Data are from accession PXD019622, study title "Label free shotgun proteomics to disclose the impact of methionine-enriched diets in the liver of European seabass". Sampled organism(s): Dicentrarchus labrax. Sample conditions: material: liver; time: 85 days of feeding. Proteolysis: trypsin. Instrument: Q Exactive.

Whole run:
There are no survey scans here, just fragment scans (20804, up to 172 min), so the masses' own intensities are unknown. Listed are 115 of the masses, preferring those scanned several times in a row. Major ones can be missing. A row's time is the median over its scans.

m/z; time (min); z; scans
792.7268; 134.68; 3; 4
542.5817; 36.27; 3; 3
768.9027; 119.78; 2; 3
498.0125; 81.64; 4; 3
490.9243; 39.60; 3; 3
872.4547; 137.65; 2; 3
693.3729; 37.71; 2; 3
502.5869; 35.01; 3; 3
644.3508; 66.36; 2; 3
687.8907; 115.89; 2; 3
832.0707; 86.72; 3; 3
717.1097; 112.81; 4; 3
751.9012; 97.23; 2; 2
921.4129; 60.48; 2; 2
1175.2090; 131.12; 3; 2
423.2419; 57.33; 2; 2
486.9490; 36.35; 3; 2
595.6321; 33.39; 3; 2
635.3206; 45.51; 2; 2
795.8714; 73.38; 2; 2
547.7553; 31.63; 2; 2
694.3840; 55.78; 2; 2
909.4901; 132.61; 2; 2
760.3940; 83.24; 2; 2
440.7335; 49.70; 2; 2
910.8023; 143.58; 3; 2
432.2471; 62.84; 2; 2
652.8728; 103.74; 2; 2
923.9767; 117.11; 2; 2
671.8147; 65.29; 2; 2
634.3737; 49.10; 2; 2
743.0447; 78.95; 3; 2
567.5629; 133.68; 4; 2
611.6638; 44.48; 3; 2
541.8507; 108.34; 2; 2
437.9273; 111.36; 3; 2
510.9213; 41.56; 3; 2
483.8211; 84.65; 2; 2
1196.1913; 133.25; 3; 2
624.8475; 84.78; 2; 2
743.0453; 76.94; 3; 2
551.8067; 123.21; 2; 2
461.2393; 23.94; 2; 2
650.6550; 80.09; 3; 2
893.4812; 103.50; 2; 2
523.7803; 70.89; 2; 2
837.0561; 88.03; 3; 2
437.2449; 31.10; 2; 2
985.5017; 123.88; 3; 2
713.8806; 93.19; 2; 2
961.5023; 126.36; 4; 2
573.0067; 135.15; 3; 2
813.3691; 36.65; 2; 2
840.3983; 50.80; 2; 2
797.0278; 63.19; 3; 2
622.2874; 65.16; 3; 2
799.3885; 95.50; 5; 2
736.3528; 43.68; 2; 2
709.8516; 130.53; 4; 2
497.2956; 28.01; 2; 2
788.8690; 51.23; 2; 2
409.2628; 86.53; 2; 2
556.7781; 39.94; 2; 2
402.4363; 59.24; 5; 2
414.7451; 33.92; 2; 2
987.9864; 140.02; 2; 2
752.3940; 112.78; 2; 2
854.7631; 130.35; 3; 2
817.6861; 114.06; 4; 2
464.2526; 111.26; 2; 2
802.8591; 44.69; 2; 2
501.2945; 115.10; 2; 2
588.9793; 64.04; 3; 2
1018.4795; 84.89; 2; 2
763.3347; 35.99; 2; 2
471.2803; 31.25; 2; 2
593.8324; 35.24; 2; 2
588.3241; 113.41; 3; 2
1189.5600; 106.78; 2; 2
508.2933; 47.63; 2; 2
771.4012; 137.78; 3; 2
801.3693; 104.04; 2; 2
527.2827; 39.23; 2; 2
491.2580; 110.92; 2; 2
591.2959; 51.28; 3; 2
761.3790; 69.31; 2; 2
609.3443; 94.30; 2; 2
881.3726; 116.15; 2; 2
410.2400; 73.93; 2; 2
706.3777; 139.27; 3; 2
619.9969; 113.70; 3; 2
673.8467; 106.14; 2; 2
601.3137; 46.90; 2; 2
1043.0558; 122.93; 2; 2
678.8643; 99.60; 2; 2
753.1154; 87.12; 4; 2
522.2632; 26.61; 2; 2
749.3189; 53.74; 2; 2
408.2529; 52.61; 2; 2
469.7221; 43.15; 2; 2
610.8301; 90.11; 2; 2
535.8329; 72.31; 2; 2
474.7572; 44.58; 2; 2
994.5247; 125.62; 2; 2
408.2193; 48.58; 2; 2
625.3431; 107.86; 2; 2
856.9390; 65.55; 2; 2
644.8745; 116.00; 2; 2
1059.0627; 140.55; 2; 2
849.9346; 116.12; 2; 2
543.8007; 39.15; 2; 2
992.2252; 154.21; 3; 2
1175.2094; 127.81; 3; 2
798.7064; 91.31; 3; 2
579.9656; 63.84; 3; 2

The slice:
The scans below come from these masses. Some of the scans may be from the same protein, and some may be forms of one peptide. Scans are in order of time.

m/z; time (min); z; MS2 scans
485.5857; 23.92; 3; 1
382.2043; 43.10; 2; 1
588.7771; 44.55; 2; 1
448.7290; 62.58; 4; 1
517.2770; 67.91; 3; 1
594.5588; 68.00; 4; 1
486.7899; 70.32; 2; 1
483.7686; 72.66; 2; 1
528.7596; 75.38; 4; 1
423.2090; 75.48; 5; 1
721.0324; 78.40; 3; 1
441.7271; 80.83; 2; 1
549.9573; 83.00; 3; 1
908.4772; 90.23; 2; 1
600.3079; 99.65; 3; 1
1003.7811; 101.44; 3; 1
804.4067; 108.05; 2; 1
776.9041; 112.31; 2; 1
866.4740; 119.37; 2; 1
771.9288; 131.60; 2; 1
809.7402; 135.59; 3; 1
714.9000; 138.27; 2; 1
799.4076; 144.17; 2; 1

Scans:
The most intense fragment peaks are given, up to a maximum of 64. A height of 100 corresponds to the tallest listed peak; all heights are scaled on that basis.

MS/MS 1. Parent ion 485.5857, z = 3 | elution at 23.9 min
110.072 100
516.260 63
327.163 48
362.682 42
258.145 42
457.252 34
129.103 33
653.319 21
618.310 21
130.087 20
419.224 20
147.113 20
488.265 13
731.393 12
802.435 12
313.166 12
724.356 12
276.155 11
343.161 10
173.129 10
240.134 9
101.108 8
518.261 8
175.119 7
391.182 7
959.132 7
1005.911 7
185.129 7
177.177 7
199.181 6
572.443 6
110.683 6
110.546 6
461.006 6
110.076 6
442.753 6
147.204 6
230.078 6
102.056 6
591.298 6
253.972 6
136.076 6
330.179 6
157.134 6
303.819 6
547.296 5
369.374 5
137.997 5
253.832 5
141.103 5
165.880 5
Fragment assignments:
- 147.113: y1 +K
- 276.155: y2 +E
- 391.182: y3 +D
- 618.310: y5 +LN
- 731.393: y6 +L
- 802.435: y7 +A
- 516.260: b4
- 653.319: b5 +H
- 327.163: b5^2
- 724.356: b6 +A
- 362.682: b6^2
- 419.224: b7^2 +L
- 129.103: y1-18
- 130.087: y1-17
- 258.145: y2-18
- 488.265: a4
- 157.134: AL-28 internal
- 185.129: AL internal
- 230.078: ND internal
- 343.161: LND internal
- 101.108: imm K
- 102.056: imm E
- 110.072: imm H
Ranked matches:
* RVMEHALLNDEK (confidence 99%)

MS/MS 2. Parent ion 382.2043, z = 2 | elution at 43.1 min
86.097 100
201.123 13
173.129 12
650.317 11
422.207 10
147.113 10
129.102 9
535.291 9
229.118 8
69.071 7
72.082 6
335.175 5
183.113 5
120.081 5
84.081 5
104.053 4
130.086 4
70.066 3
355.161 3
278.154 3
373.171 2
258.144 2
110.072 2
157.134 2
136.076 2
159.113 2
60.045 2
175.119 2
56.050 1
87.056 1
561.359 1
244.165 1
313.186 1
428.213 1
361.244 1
Fragment assignments:
- 147.113: y1 +K
- 278.154: y2 +M
- 335.175: y3 +G
- 422.207: y4 +S
- 535.291: y5 +I
- 650.317: y6 +D
- 229.118: b2 +ID
- 129.102: y1-18
- 130.086: y1-17
- 201.123: a2
- 258.144: ISG internal
- 373.171: DISG internal
- 60.045: imm S
- 84.081: imm K-17
- 86.097: imm L/I
- 104.053: imm M
Ranked matches:
* IDISGMK (confidence 99%)

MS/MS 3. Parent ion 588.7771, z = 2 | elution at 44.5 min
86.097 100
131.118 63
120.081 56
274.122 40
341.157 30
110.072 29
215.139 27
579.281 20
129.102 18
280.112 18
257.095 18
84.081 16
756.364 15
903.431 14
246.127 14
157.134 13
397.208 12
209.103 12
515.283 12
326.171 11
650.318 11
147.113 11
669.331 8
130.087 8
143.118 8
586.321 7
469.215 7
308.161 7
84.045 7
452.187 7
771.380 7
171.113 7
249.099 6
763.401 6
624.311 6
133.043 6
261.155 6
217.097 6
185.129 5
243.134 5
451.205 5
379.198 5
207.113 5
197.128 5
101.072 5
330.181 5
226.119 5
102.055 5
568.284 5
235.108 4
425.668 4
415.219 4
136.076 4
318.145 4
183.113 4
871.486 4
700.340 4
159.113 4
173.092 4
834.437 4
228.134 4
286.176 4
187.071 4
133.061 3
Fragment assignments:
- 133.061: y1 +N
- 341.157: y3 +HA
- 469.215: y4 +Q
- 568.284: y5 +V
- 669.331: y6 +T
- 756.364: y7 +S
- 903.431: y8 +F
- 274.122: b2 +LC(cam)
- 187.071: y2-17
- 451.205: y4-18
- 452.187: y4-17
- 246.127: a2
- 207.113: FS-28 internal
- 209.103: HA internal
- 217.097: FS-18 internal
- 228.134: VQ internal
- 235.108: FS internal
- 84.045: imm Q-17
- 86.097: imm L/I
- 101.072: imm Q
- 110.072: imm H
- 120.081: imm F
- 133.043: imm C(cam)
Ranked matches:
* LC(cam)FSTVQHAN (confidence 99%)

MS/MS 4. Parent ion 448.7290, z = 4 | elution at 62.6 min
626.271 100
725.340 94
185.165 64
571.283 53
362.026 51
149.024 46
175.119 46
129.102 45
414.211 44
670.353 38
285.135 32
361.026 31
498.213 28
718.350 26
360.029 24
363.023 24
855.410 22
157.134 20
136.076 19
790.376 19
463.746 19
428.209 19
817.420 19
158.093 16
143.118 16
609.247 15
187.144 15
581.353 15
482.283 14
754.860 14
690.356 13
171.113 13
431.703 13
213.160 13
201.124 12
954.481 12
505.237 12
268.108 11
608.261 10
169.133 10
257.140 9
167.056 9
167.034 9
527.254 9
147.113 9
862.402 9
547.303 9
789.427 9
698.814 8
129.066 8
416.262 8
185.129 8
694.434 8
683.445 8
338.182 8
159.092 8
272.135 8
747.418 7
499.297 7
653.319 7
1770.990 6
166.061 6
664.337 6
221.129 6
Fragment assignments:
- 175.119: y1 +R
- 338.182: y2 +Y
- 498.213: y3 +C(cam)
- 626.271: y4 +Q
- 725.340: y5 +V
- 862.402: y6 +H
- 431.703: y6^2
- 505.237: y7^2 +F
- 754.860: y11^2
- 790.376: y12^2 +A
- 527.254: y12^3
- 213.160: b2 +IV
- 158.093: y1-17
- 608.261: y4-18
- 609.247: y4-17
- 185.165: a2
- 136.076: imm Y
Ranked matches:
* IVALDRDFHVQC(cam)YR (confidence 99%)

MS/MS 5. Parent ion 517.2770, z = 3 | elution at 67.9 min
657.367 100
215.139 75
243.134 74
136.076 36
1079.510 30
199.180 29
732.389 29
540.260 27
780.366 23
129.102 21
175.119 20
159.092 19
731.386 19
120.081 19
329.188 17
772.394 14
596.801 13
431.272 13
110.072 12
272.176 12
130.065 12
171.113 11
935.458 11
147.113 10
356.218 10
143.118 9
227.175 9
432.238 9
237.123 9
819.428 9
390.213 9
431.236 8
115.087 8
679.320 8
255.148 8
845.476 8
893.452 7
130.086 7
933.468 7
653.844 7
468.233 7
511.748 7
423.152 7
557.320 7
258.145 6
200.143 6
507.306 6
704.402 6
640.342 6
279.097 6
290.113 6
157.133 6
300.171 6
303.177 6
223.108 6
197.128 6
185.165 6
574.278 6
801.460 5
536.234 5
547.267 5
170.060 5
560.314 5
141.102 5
Fragment assignments:
- 175.119: y1 +R
- 303.177: y2 +Q
- 431.272: y3 +K
- 560.314: y4 +E
- 657.367: y5 +P
- 329.188: y5^2
- 772.394: y6 +D
- 935.458: y7 +Y
- 468.233: y7^2
- 511.748: y8^2 +S
- 1079.510: y9 +G
- 540.260: y9^2
- 596.801: y10^2 +L
- 243.134: b2 +IE
- 356.218: b3 +L
- 640.342: y5-17
- 215.139: a2
- 143.118: LG-28 internal
- 171.113: LG internal
- 199.180: LL-28 internal
- 227.175: LL internal
- 258.145: EK internal
- 279.097: YD internal
- 423.152: GSYD internal
- 136.076: imm Y
Ranked matches:
* IELLGSYDPEKQR at M+2 (confidence 99%)

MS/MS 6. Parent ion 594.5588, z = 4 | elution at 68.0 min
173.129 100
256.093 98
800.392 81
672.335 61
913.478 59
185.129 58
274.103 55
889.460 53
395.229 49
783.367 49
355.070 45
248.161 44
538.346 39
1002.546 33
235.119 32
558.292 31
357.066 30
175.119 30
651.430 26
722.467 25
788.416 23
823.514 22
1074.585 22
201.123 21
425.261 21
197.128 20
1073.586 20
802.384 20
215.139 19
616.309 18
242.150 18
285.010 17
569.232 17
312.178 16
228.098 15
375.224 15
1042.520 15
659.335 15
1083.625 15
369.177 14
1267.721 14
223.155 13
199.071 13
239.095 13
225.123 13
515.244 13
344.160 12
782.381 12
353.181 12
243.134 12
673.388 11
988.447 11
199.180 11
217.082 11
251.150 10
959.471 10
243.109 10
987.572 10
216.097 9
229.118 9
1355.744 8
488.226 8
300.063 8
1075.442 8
Fragment assignments:
- 175.119: y1 +R
- 312.178: y2 +H
- 425.261: y3 +L
- 538.346: y4 +I
- 651.430: y5 +L
- 722.467: y6 +A
- 823.514: y7 +T
- 1083.625: y9 +PY
- 1267.721: y11 +PS
- 201.123: b2 +SI
- 672.335: b6
- 173.129: a2
- 369.177: SPSP internal
Ranked matches:
* SIQSQQDPHSPSPYTALILHR (confidence 99%)
Further peaks fit a co-eluting peptide: IALTDNALVEK, charge 2, m/z 593.84; its peaks: b2 185.129, y3 375.224, y6 673.388, y7 788.416, y8 889.460, y9 1002.546, y10 1073.586

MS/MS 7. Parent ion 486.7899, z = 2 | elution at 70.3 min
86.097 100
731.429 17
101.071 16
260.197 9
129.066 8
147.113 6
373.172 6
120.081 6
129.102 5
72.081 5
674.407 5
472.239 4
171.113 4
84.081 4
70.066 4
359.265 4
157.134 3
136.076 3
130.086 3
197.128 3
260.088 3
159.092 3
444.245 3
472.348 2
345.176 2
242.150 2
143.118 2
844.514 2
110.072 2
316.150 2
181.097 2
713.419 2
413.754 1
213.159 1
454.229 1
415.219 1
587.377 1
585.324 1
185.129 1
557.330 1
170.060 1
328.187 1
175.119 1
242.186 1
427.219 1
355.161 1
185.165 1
Fragment assignments:
- 147.113: y1 +K
- 260.197: y2 +L
- 359.265: y3 +V
- 472.348: y4 +L
- 587.377: y5 +D
- 674.407: y6 +S
- 731.429: y7 +G
- 844.514: y8 +L
- 129.066: b2 +GA
- 242.150: b3 +L
- 129.102: y1-18
- 130.086: y1-17
- 242.186: y2-18
- 713.419: y7-18
- 413.754: y8-18^2
- 101.071: a2
- 143.118: LG-28 internal
- 157.134: AL-28 internal
- 171.113: LG internal
- 185.129: AL internal
- 185.165: LV-28 internal
- 213.159: LV internal
- 260.088: GSD internal
- 316.150: SDL internal
- 328.187: DLV internal
- 373.172: LGSD internal
- 415.219: SDLV internal
- 72.081: imm V
- 84.081: imm K-17
- 86.097: imm L/I
Ranked matches:
* GALGSDLVLK (confidence 99%)

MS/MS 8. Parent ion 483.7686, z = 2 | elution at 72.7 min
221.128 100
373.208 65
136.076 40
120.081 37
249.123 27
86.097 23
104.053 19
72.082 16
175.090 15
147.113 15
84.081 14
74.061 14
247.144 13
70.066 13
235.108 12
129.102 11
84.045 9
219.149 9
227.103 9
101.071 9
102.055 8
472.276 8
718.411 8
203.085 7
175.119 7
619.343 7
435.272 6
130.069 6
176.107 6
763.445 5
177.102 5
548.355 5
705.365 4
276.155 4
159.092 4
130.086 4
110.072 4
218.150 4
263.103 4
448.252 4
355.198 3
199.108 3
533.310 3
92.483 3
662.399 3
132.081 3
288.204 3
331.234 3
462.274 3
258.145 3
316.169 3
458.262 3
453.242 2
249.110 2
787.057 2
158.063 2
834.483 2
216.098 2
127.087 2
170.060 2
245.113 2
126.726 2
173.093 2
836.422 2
Fragment assignments:
- 147.113: y1 +K
- 276.155: y2 +E
- 373.208: y3 +P
- 472.276: y4 +V
- 619.343: y5 +F
- 718.411: y6 +V
- 249.123: b2 +TF
- 129.102: y1-18
- 130.086: y1-17
- 258.145: y2-18
- 355.198: y3-18
- 74.061: a1
- 221.128: a2
- 199.108: PE-28 internal
- 219.149: FV-28 internal
- 227.103: PE internal
- 247.144: FV internal
- 70.066: imm P
- 72.082: imm V
- 84.045: imm E-18
- 84.081: imm K-17
- 102.055: imm E
- 120.081: imm F
Ranked matches:
* TFVFVPEK (confidence 99%)

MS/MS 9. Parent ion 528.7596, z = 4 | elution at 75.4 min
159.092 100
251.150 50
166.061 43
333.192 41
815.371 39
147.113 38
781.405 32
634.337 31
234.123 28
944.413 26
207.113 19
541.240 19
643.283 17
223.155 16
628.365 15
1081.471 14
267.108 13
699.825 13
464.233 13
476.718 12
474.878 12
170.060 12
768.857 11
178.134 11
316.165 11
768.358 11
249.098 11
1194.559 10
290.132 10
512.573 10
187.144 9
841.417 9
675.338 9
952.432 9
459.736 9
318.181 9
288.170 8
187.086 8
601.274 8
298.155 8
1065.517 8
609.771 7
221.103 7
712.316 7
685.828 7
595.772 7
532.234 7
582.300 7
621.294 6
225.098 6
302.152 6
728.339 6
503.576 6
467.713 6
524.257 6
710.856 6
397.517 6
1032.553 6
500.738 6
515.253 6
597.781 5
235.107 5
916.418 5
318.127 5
Fragment assignments:
- 147.113: y1 +K
- 333.192: y2 +W
- 464.233: y3 +M
- 634.337: y5 +GL
- 781.405: y6 +F
- 459.736: y7^2 +H
- 524.257: y8^2 +E
- 621.294: y15^3
- 251.150: b2 +IH
- 1065.517: b9
- 1194.559: b10 +E
- 597.781: b10^2
- 768.358: b13^2 +HFG
- 512.573: b13^3
- 316.165: y2-17
- 515.253: y8-18^2
- 223.155: a2
- 225.098: HS internal
- 249.098: EH-18 internal
- 267.108: EH internal
- 290.132: MW-28 internal
- 302.152: GLM internal
- 318.127: MW internal
- 318.181: FGL internal
- 159.092: imm W
- 768.857: b13^2 iso1
Ranked matches:
* IHSMRPEVDEHFGLMWK (confidence 99%)

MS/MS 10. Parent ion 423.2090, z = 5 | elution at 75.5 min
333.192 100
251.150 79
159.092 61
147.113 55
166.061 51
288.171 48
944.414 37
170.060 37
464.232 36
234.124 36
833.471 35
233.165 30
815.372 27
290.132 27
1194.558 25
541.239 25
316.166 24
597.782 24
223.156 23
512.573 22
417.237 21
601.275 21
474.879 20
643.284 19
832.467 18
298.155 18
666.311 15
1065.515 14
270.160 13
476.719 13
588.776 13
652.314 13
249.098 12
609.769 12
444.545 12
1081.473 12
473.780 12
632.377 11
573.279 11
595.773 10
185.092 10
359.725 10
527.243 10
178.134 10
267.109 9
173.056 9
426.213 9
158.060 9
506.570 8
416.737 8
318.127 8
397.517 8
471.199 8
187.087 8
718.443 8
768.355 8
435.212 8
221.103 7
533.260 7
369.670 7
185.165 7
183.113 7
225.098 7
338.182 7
The same neutral mass as scan 9, at another charge and at about the same time. Recurring here: scan 9's b9, b10, b10^2, b13^2, b13^3, y1, y2 and y3.
Fragment assignments:
- 147.113: y1 +K
- 333.192: y2 +W
- 464.232: y3 +M
- 251.150: b2 +IH
- 338.182: b3 +S
- 426.213: b7^2
- 1065.515: b9 +VD
- 533.260: b9^2
- 1194.558: b10 +E
- 597.782: b10^2
- 666.311: b11^2 +H
- 444.545: b11^3
- 768.355: b13^2 +FG
- 512.573: b13^3
- 316.166: y2-17
- 588.776: b10-18^2
- 223.156: a2
- 225.098: HS internal
- 249.098: EH-18 internal
- 267.109: EH internal
- 290.132: MW-28 internal
- 318.127: MW internal
- 471.199: EHFG internal
- 159.092: imm W
Ranked matches:
* IHSMRPEVDEHFGLMWK (confidence 99%)

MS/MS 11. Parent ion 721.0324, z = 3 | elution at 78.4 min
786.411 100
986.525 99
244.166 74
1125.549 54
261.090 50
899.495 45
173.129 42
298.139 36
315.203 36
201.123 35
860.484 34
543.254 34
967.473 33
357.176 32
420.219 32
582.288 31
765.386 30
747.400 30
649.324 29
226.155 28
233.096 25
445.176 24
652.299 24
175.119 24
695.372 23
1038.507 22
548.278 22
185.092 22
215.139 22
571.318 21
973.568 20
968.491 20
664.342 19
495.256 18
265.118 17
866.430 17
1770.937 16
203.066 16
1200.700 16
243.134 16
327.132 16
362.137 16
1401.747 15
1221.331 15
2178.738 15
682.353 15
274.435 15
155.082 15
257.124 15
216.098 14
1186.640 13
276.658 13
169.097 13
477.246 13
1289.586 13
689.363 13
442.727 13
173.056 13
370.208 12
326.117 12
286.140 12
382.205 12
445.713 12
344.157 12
Fragment assignments:
- 244.166: y2 +PK
- 315.203: y3 +A
- 571.318: y5 +QQ
- 786.411: y7 +SQ
- 899.495: y8 +I
- 986.525: y9 +S
- 1186.640: y11 +SI
- 1401.747: y14 +GSA
- 261.090: b2 +ME
- 362.137: b3 +T
- 226.155: y2-18
- 682.353: y6-17
- 664.342: y13-17^2
- 445.176: b4-18
- 233.096: a2
- 216.098: GSA internal
- 286.140: TPS internal
- 344.157: SQQ internal
Ranked matches:
* METTPSLGSASISISQQQAPK (confidence 99%)

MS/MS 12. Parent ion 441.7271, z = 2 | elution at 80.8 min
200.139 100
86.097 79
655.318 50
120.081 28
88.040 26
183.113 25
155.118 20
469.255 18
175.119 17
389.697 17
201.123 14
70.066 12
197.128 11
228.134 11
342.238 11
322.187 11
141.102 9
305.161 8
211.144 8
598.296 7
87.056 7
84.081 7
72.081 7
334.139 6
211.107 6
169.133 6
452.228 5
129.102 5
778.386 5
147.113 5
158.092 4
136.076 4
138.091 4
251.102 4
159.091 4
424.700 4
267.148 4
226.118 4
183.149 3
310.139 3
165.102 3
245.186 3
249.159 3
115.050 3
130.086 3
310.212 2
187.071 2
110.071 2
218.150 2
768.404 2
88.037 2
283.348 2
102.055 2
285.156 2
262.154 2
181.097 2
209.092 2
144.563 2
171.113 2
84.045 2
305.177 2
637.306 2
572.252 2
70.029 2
Fragment assignments:
- 175.119: y1 +R
- 322.187: y2 +F
- 469.255: y3 +F
- 598.296: y4 +E
- 655.318: y5 +G
- 768.404: y6 +L
- 228.134: b2 +NL
- 285.156: b3 +G
- 158.092: y1-17
- 305.161: y2-17
- 452.228: y3-17
- 637.306: y5-18
- 211.107: b2-17
- 267.148: b3-18
- 87.056: a1
- 200.139: a2
- 171.113: LG internal
- 187.071: GE internal
- 334.139: GEF internal
- 84.045: imm E-18
- 86.097: imm L/I
- 102.055: imm E
- 120.081: imm F
Ranked matches:
* NLGEFFR (confidence 99%)

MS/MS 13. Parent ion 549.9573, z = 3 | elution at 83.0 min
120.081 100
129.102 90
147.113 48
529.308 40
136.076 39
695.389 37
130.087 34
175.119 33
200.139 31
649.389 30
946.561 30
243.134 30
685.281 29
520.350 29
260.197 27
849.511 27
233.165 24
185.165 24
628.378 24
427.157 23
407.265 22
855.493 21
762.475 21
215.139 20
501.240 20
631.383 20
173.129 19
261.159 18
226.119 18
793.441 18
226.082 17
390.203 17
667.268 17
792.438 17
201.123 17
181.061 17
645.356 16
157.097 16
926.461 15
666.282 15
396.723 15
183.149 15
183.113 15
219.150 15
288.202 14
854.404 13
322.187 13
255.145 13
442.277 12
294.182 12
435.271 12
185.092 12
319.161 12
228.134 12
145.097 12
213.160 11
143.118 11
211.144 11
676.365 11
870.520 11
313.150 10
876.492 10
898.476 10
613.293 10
Fragment assignments:
- 147.113: y1 +K
- 260.197: y2 +I
- 407.265: y3 +F
- 520.350: y4 +L
- 649.389: y5 +E
- 762.475: y6 +I
- 849.511: y7 +S
- 946.561: y8 +P
- 129.102: y1-18
- 130.087: y1-17
- 631.383: y5-18
- 226.082: b2-17
- 427.157: b4-18
- 685.281: b6-17
- 390.203: ELF internal
- 120.081: imm F
Ranked matches:
* QNSDKEPSIELFIK (confidence 99%)

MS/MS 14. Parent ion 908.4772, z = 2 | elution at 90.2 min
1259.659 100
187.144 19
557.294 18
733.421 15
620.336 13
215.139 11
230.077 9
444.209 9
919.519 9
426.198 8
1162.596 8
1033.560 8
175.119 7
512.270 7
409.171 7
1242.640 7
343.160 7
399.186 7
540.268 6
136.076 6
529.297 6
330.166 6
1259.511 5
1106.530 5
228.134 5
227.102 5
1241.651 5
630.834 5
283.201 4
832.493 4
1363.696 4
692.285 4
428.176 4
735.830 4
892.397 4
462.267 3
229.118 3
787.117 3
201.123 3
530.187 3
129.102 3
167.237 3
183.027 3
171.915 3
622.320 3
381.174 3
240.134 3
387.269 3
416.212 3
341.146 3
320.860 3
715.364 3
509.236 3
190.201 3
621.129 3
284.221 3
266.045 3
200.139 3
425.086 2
Fragment assignments:
- 175.119: y1 +R
- 462.267: y4 +SSL
- 620.336: y6 +GT
- 733.421: y7 +I
- 832.493: y8 +V
- 919.519: y9 +S
- 1033.560: y10 +N
- 1162.596: y11 +E
- 1259.659: y12 +P
- 215.139: b2 +TL
- 330.166: b3 +D
- 444.209: b4 +N
- 557.294: b5 +L
- 1241.651: y12-18
- 1242.640: y12-17
- 426.198: b4-18
- 540.268: b5-17
- 187.144: a2
- 416.212: a4
- 529.297: a5
- 200.139: NL-28 internal
- 201.123: SL internal
- 227.102: PE internal
- 228.134: NL internal
- 229.118: LD internal
- 230.077: DN internal
- 341.146: PEN internal
- 343.160: LDN internal
- 428.176: PENS internal
Ranked matches:
* TLDNLPENSVIGTSSLR (confidence 99%)

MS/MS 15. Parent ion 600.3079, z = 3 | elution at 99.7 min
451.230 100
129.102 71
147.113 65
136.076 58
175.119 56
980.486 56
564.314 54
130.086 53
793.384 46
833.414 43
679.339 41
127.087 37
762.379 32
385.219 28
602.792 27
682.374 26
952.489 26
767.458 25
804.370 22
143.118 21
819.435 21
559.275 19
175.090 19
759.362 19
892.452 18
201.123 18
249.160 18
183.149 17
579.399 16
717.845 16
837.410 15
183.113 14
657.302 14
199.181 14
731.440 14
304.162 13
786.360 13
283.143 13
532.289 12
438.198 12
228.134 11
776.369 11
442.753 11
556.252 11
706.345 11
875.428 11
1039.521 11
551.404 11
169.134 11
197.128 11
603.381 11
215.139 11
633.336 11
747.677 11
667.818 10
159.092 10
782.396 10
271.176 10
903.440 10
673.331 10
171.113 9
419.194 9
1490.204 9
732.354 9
Fragment assignments:
- 147.113: y1 +K
- 682.374: y6
- 819.435: y7 +H
- 385.219: b3 +RID
- 532.289: b4 +F
- 633.336: b5 +T
- 762.379: b6 +E
- 833.414: b7 +A
- 980.486: b8 +F
- 559.275: b9^2 +H
- 602.792: b10^2 +S
- 129.102: y1-18
- 130.086: y1-17
- 127.087: b2-17^2
- 667.818: b11-17^2
- 717.845: b12-18^2
- 952.489: a8
Ranked matches:
* RIDFTEAFHSFTTVK (confidence 99%)

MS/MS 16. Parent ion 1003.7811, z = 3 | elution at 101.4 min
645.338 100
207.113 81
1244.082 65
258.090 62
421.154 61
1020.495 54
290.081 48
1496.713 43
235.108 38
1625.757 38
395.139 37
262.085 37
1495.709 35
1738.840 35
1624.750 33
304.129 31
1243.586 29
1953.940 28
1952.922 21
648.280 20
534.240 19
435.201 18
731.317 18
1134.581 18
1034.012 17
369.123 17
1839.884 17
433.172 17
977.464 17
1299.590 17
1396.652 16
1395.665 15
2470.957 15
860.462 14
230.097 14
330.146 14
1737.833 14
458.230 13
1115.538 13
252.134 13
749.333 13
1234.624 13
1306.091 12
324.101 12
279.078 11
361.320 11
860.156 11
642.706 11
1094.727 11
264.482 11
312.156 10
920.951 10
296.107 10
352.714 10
Fragment assignments:
- 435.201: y3 +MER
- 645.338: y5 +PI
- 860.462: y7 +SK
- 1020.495: y8 +C(cam)
- 1234.624: y10 +TI
- 1495.709: y12 +TC(cam)
- 1624.750: y13 +E
- 1737.833: y14 +L
- 1952.922: y16 +NT
- 1243.586: y20^2
- 235.108: b2 +AY
- 395.139: b3 +C(cam)
- 1299.590: y21-17^2
- 207.113: a2
- 421.154: PC(cam)Y internal
- 534.240: PC(cam)YI internal
- 648.280: PC(cam)YIN internal
- 749.333: PC(cam)YINT internal
- 1244.082: y20^2 iso1
- 1496.713: y12 iso1
- 1625.757: y13 iso1
- 1953.940: y16 iso1
Ranked matches:
* AYC(cam)EPC(cam)YINTLETC(cam)TIC(cam)SKPIMER (confidence 99%)

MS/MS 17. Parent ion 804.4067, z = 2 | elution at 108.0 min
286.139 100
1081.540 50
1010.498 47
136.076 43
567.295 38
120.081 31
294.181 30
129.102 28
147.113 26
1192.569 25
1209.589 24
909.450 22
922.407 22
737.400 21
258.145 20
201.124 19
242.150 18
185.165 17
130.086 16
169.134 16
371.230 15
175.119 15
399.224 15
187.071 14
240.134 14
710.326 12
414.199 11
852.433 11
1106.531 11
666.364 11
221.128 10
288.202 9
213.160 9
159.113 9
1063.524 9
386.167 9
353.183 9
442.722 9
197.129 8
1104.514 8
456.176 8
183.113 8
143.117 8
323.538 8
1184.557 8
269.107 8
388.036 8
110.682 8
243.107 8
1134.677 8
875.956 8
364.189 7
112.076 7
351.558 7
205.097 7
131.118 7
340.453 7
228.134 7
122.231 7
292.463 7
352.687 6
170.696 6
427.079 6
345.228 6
Fragment assignments:
- 147.113: y1 +K
- 294.181: y2 +F
- 567.295: y4 +C(cam)I
- 666.364: y5 +V
- 737.400: y6 +A
- 852.433: y7 +D
- 909.450: y8 +G
- 1010.498: y9 +T
- 1081.540: y10 +A
- 1209.589: y11 +Q
- 187.071: b2 +AD
- 286.139: b3 +V
- 399.224: b4 +I
- 129.102: y1-18
- 130.086: y1-17
- 1063.524: y10-18
- 1192.569: y11-17
- 258.145: a3
- 371.230: a4
- 185.165: VI-28 internal
- 213.160: VI internal
- 242.150: IQ internal
- 120.081: imm F
Ranked matches:
* ADVIQATGDAVC(cam)IFK (confidence 99%)

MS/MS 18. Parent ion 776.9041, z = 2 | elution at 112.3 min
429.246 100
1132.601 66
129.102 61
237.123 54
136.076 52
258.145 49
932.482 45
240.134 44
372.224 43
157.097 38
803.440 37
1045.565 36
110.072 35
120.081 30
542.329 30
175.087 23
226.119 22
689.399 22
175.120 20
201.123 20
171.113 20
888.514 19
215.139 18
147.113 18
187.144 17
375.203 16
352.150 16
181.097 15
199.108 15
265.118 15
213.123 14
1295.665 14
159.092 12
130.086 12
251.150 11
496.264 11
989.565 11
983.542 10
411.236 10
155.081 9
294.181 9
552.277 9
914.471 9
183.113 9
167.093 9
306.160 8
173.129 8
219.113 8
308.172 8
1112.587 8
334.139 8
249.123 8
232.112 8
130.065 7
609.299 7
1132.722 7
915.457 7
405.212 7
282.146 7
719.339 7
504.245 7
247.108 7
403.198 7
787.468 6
Fragment assignments:
- 147.113: y1 +K
- 372.224: y3 +PQ
- 429.246: y4 +G
- 542.329: y5 +L
- 689.399: y6 +F
- 803.440: y7 +N
- 932.482: y8 +E
- 1045.565: y9 +L
- 1132.601: y10 +S
- 1295.665: y11 +Y
- 157.097: b2 +GV
- 258.145: b3 +T
- 130.086: y1-17
- 411.236: y4-18
- 914.471: y8-18
- 915.457: y8-17
- 240.134: b3-18
- 403.198: b4-18
- 129.102: a2
- 155.081: GP internal
- 171.113: LG internal
- 173.129: VT-28 internal
- 183.113: VT-18 internal
- 201.123: VT internal
- 226.119: PQ internal
- 237.123: TY-28 internal
- 247.108: TY-18 internal
- 265.118: TY internal
- 334.139: TYS-18 internal
- 352.150: TYS internal
- 375.203: NFL internal
- 504.245: LENF internal
- 120.081: imm F
- 136.076: imm Y
Ranked matches:
* GVTYSLENFLGPQK (confidence 99%)

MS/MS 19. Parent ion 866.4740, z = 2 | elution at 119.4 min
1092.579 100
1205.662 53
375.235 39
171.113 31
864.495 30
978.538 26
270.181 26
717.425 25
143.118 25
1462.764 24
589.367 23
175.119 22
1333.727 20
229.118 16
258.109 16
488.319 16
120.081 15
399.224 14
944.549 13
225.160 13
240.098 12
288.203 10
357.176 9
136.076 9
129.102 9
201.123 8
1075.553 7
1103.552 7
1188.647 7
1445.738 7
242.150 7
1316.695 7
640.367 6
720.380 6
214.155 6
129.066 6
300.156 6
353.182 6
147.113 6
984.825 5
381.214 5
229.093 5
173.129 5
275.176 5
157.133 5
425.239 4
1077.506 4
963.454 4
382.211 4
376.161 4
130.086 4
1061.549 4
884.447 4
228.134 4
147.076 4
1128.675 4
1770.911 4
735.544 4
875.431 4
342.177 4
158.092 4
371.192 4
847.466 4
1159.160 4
Fragment assignments:
- 175.119: y1 +R
- 288.203: y2 +L
- 375.235: y3 +S
- 488.319: y4 +L
- 589.367: y5 +T
- 717.425: y6 +Q
- 864.495: y7 +F
- 978.538: y8 +N
- 1092.579: y9 +N
- 1205.662: y10 +I
- 1333.727: y11 +Q
- 1462.764: y12 +E
- 171.113: b2 +GL
- 270.181: b3 +V
- 399.224: b4 +E
- 640.367: b6 +QI
- 158.092: y1-17
- 847.466: y7-17
- 1075.553: y9-17
- 1188.647: y10-17
- 1316.695: y11-17
- 1445.738: y12-17
- 381.214: b4-18
- 143.118: a2
- 173.129: LS-28 internal
- 201.123: LS internal
- 214.155: QI-28 internal
- 228.134: IN internal
- 229.093: NN internal
- 229.118: VE internal
- 240.098: EQ-18 internal
- 242.150: QI internal
- 258.109: EQ internal
- 342.177: INN internal
- 353.182: EQI-18 internal
- 357.176: VEQ internal
- 371.192: EQI internal
- 376.161: NNF internal
- 120.081: imm F
Ranked matches:
* GLVEQINNFQTLSLR (confidence 99%)

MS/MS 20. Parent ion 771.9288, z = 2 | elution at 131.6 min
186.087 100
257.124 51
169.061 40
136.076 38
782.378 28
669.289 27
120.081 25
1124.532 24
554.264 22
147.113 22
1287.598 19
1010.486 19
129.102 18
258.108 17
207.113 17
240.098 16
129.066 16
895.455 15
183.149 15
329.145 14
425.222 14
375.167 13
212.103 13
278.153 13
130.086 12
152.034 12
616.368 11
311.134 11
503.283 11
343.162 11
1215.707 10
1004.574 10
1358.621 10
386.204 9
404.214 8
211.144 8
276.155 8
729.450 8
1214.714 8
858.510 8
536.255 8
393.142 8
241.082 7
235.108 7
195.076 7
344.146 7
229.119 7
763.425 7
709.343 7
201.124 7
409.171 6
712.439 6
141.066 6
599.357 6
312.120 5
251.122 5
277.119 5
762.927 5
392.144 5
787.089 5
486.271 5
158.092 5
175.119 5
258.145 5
Fragment assignments:
- 147.113: y1 +K
- 276.155: y2 +E
- 404.214: y3 +Q
- 503.283: y4 +V
- 616.368: y5 +L
- 729.450: y6 +L
- 1004.574: y8 +FQ
- 1214.714: y10 +PL
- 258.108: b2 +QE
- 329.145: b3 +A
- 129.102: y1-18
- 130.086: y1-17
- 258.145: y2-18
- 386.204: y3-18
- 240.098: b2-18
- 241.082: b2-17
- 311.134: b3-18
- 312.120: b3-17
- 409.171: b4-17
- 762.927: p-18^2
- 486.271: PLFQ internal
- 599.357: PLFQL internal
- 712.439: PLFQLL internal
- 120.081: imm F
- 763.425: p-18^2 iso1
- 1215.707: y10 iso1
Ranked matches:
* QEAPLFQLLVQEK (confidence 99%)

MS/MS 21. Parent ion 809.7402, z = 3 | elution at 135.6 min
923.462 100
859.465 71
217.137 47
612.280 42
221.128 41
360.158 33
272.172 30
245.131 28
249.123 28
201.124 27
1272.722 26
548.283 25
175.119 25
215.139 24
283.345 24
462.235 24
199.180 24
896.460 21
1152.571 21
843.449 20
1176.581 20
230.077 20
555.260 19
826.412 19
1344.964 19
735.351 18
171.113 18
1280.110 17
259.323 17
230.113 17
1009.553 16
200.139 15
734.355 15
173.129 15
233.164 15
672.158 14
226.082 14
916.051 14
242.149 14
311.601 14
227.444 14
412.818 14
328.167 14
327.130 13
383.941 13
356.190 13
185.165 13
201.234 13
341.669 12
Fragment assignments:
- 555.260: y4
- 612.280: y5 +G
- 826.412: y7 +TI
- 923.462: y8 +P
- 462.235: y8^2
- 1152.571: y10 +TQ
- 245.131: b2 +ML
- 360.158: b3 +D
- 734.355: b7
- 1176.581: b11
- 548.283: y5-64
- 859.465: y8-64
- 217.137: a2
- 356.190: NLQ internal
Ranked matches:
* MLDFGGLSNLQVTQPTIGM(ox)NFK (confidence 90%)

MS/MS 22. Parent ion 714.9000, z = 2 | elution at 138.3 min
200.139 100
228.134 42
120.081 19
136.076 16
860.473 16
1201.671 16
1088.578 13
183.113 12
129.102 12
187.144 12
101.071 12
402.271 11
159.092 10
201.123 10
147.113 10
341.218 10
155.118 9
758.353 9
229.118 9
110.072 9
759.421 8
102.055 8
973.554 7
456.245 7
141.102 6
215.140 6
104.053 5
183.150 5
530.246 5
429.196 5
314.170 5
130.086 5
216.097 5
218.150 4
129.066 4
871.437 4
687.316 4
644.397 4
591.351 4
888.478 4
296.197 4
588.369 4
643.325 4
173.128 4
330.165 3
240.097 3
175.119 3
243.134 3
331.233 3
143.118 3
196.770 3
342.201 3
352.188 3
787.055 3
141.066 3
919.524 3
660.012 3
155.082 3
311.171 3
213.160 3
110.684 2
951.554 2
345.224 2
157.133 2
Fragment assignments:
- 147.113: y1 +K
- 218.150: y2 +A
- 331.233: y3 +I
- 402.271: y4 +A
- 644.397: y6 +LE
- 759.421: y7 +D
- 860.473: y8 +T
- 973.554: y9 +I
- 1088.578: y10 +D
- 1201.671: y11 +L
- 228.134: b2 +NI
- 341.218: b3 +L
- 456.245: b4 +D
- 129.102: y1-18
- 130.086: y1-17
- 201.123: y2-17
- 200.139: a2
- 187.144: IT-28 internal
- 215.140: IT internal
- 229.118: LD internal
- 243.134: LE internal
- 314.170: LEA internal
- 330.165: DIT internal
- 342.201: ILD internal
- 429.196: DLEA internal
- 102.055: imm E
Ranked matches:
* NILDITDLEAIAK (confidence 99%)

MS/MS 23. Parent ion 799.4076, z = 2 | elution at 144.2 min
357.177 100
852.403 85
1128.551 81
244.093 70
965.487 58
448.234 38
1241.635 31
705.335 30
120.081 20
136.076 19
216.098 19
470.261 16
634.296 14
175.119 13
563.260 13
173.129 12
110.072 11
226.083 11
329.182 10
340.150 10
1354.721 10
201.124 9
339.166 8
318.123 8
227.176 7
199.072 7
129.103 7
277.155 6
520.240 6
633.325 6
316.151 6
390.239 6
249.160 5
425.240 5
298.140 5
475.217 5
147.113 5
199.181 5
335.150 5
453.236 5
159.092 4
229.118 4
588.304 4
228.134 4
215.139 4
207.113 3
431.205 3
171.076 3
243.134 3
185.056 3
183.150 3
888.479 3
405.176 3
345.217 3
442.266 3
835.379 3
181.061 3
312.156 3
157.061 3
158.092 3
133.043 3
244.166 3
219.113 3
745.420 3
Fragment assignments:
- 175.119: y1 +R
- 335.150: y2 +C(cam)
- 448.234: y3 +L
- 563.260: y4 +D
- 634.296: y5 +A
- 705.335: y6 +A
- 852.403: y7 +F
- 965.487: y8 +I
- 1128.551: y9 +Y
- 1241.635: y10 +L
- 1354.721: y11 +L
- 244.093: b2 +NE
- 357.177: b3 +L
- 470.261: b4 +L
- 633.325: b5 +Y
- 158.092: y1-17
- 318.123: y2-17
- 431.205: y3-17
- 835.379: y7-17
- 226.083: b2-18
- 339.166: b3-18
- 340.150: b3-17
- 453.236: b4-17
- 216.098: a2
- 329.182: a3
- 442.266: a4
- 199.181: LL-28 internal
- 201.124: DL-28 internal
- 215.139: EL-28 internal
- 219.113: FA internal
- 227.176: LL internal
- 229.118: DL internal
- 243.134: EL internal
- 249.160: LY-28 internal
- 277.155: LY internal
- 390.239: LLY internal
- 405.176: FAAD internal
- 120.081: imm F
- 133.043: imm C(cam)
- 136.076: imm Y
Ranked matches:
* NELLYIFAADLC(cam)R (confidence 99%)

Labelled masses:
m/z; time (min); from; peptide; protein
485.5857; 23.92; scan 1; RVMEHALLNDEK; a variant or close relative of llgl2
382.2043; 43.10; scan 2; IDISGMK; Large ribosomal subunit protein eL6 (A0A8C4E4Z1)
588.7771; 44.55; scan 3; LC(cam)FSTVQHAN; RRM domain-containing protein (A0A8C4HJU4)
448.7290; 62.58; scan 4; IVALDRDFHVQC(cam)YR; lpp
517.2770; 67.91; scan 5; IELLGSYDPEKQR at M+2; acp1
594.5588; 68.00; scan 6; SIQSQQDPHSPSPYTALILHR; man2a2
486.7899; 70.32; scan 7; GALGSDLVLK; NAD(P) transhydrogenase, mitochondrial (A0A8C4EZ45)
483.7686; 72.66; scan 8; TFVFVPEK; scarb2a
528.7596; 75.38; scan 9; IHSMRPEVDEHFGLMWK; scarb2a
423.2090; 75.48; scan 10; IHSMRPEVDEHFGLMWK; scarb2a
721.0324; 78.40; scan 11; METTPSLGSASISISQQQAPK; lpp
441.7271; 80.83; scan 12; NLGEFFR; PISD
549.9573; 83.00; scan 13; QNSDKEPSIELFIK; clic2
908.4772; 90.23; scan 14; TLDNLPENSVIGTSSLR; Porphobilinogen deaminase (A0A8C4DY75)
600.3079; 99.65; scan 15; RIDFTEAFHSFTTVK; scarb2a
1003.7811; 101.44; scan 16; AYC(cam)EPC(cam)YINTLETC(cam)TIC(cam)SKPIMER; lpp
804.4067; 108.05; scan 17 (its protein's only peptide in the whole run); ADVIQATGDAVC(cam)IFK; ssrp1a (rests on one peptide)
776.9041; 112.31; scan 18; GVTYSLENFLGPQK; PISD
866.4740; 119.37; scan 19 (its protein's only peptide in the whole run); GLVEQINNFQTLSLR; Transmembrane protein 43 (A0A8C4EXD6) (rests on one peptide)
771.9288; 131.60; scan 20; QEAPLFQLLVQEK; inpp1
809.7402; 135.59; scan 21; MLDFGGLSNLQVTQPTIGM(ox)NFK; Small ribosomal subunit protein eS17 (A0A8C4I140)
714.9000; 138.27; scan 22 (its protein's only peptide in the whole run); NILDITDLEAIAK; Family with sequence similarity 120 member A (A0A8C4P0L3) (rests on one peptide)
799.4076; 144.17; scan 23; NELLYIFAADLC(cam)R; scarb2a

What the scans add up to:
- Scans 4, 11 and 16: 3 peptides of LIM domain containing preferred translocation partner in lipoma (lpp, A0A8C4HKB3). These scans cover residues 18-38, 419-442 and 511-524 of its 568 residues.
- Scans 8, 9, 10, 15 and 23: 4 peptides of Lysosome membrane protein 2 (scarb2a, A0A8C4DEG6). These scans cover residues 118-125, 192-208, 267-279 and 476-490 of its 530 residues.
- Scans 12 and 18: 2 peptides of Phosphatidylserine decarboxylase proenzyme, mitochondrial (PISD, A0A8P4GP24). These scans cover residues 132-138 and 178-191 of its 386 residues.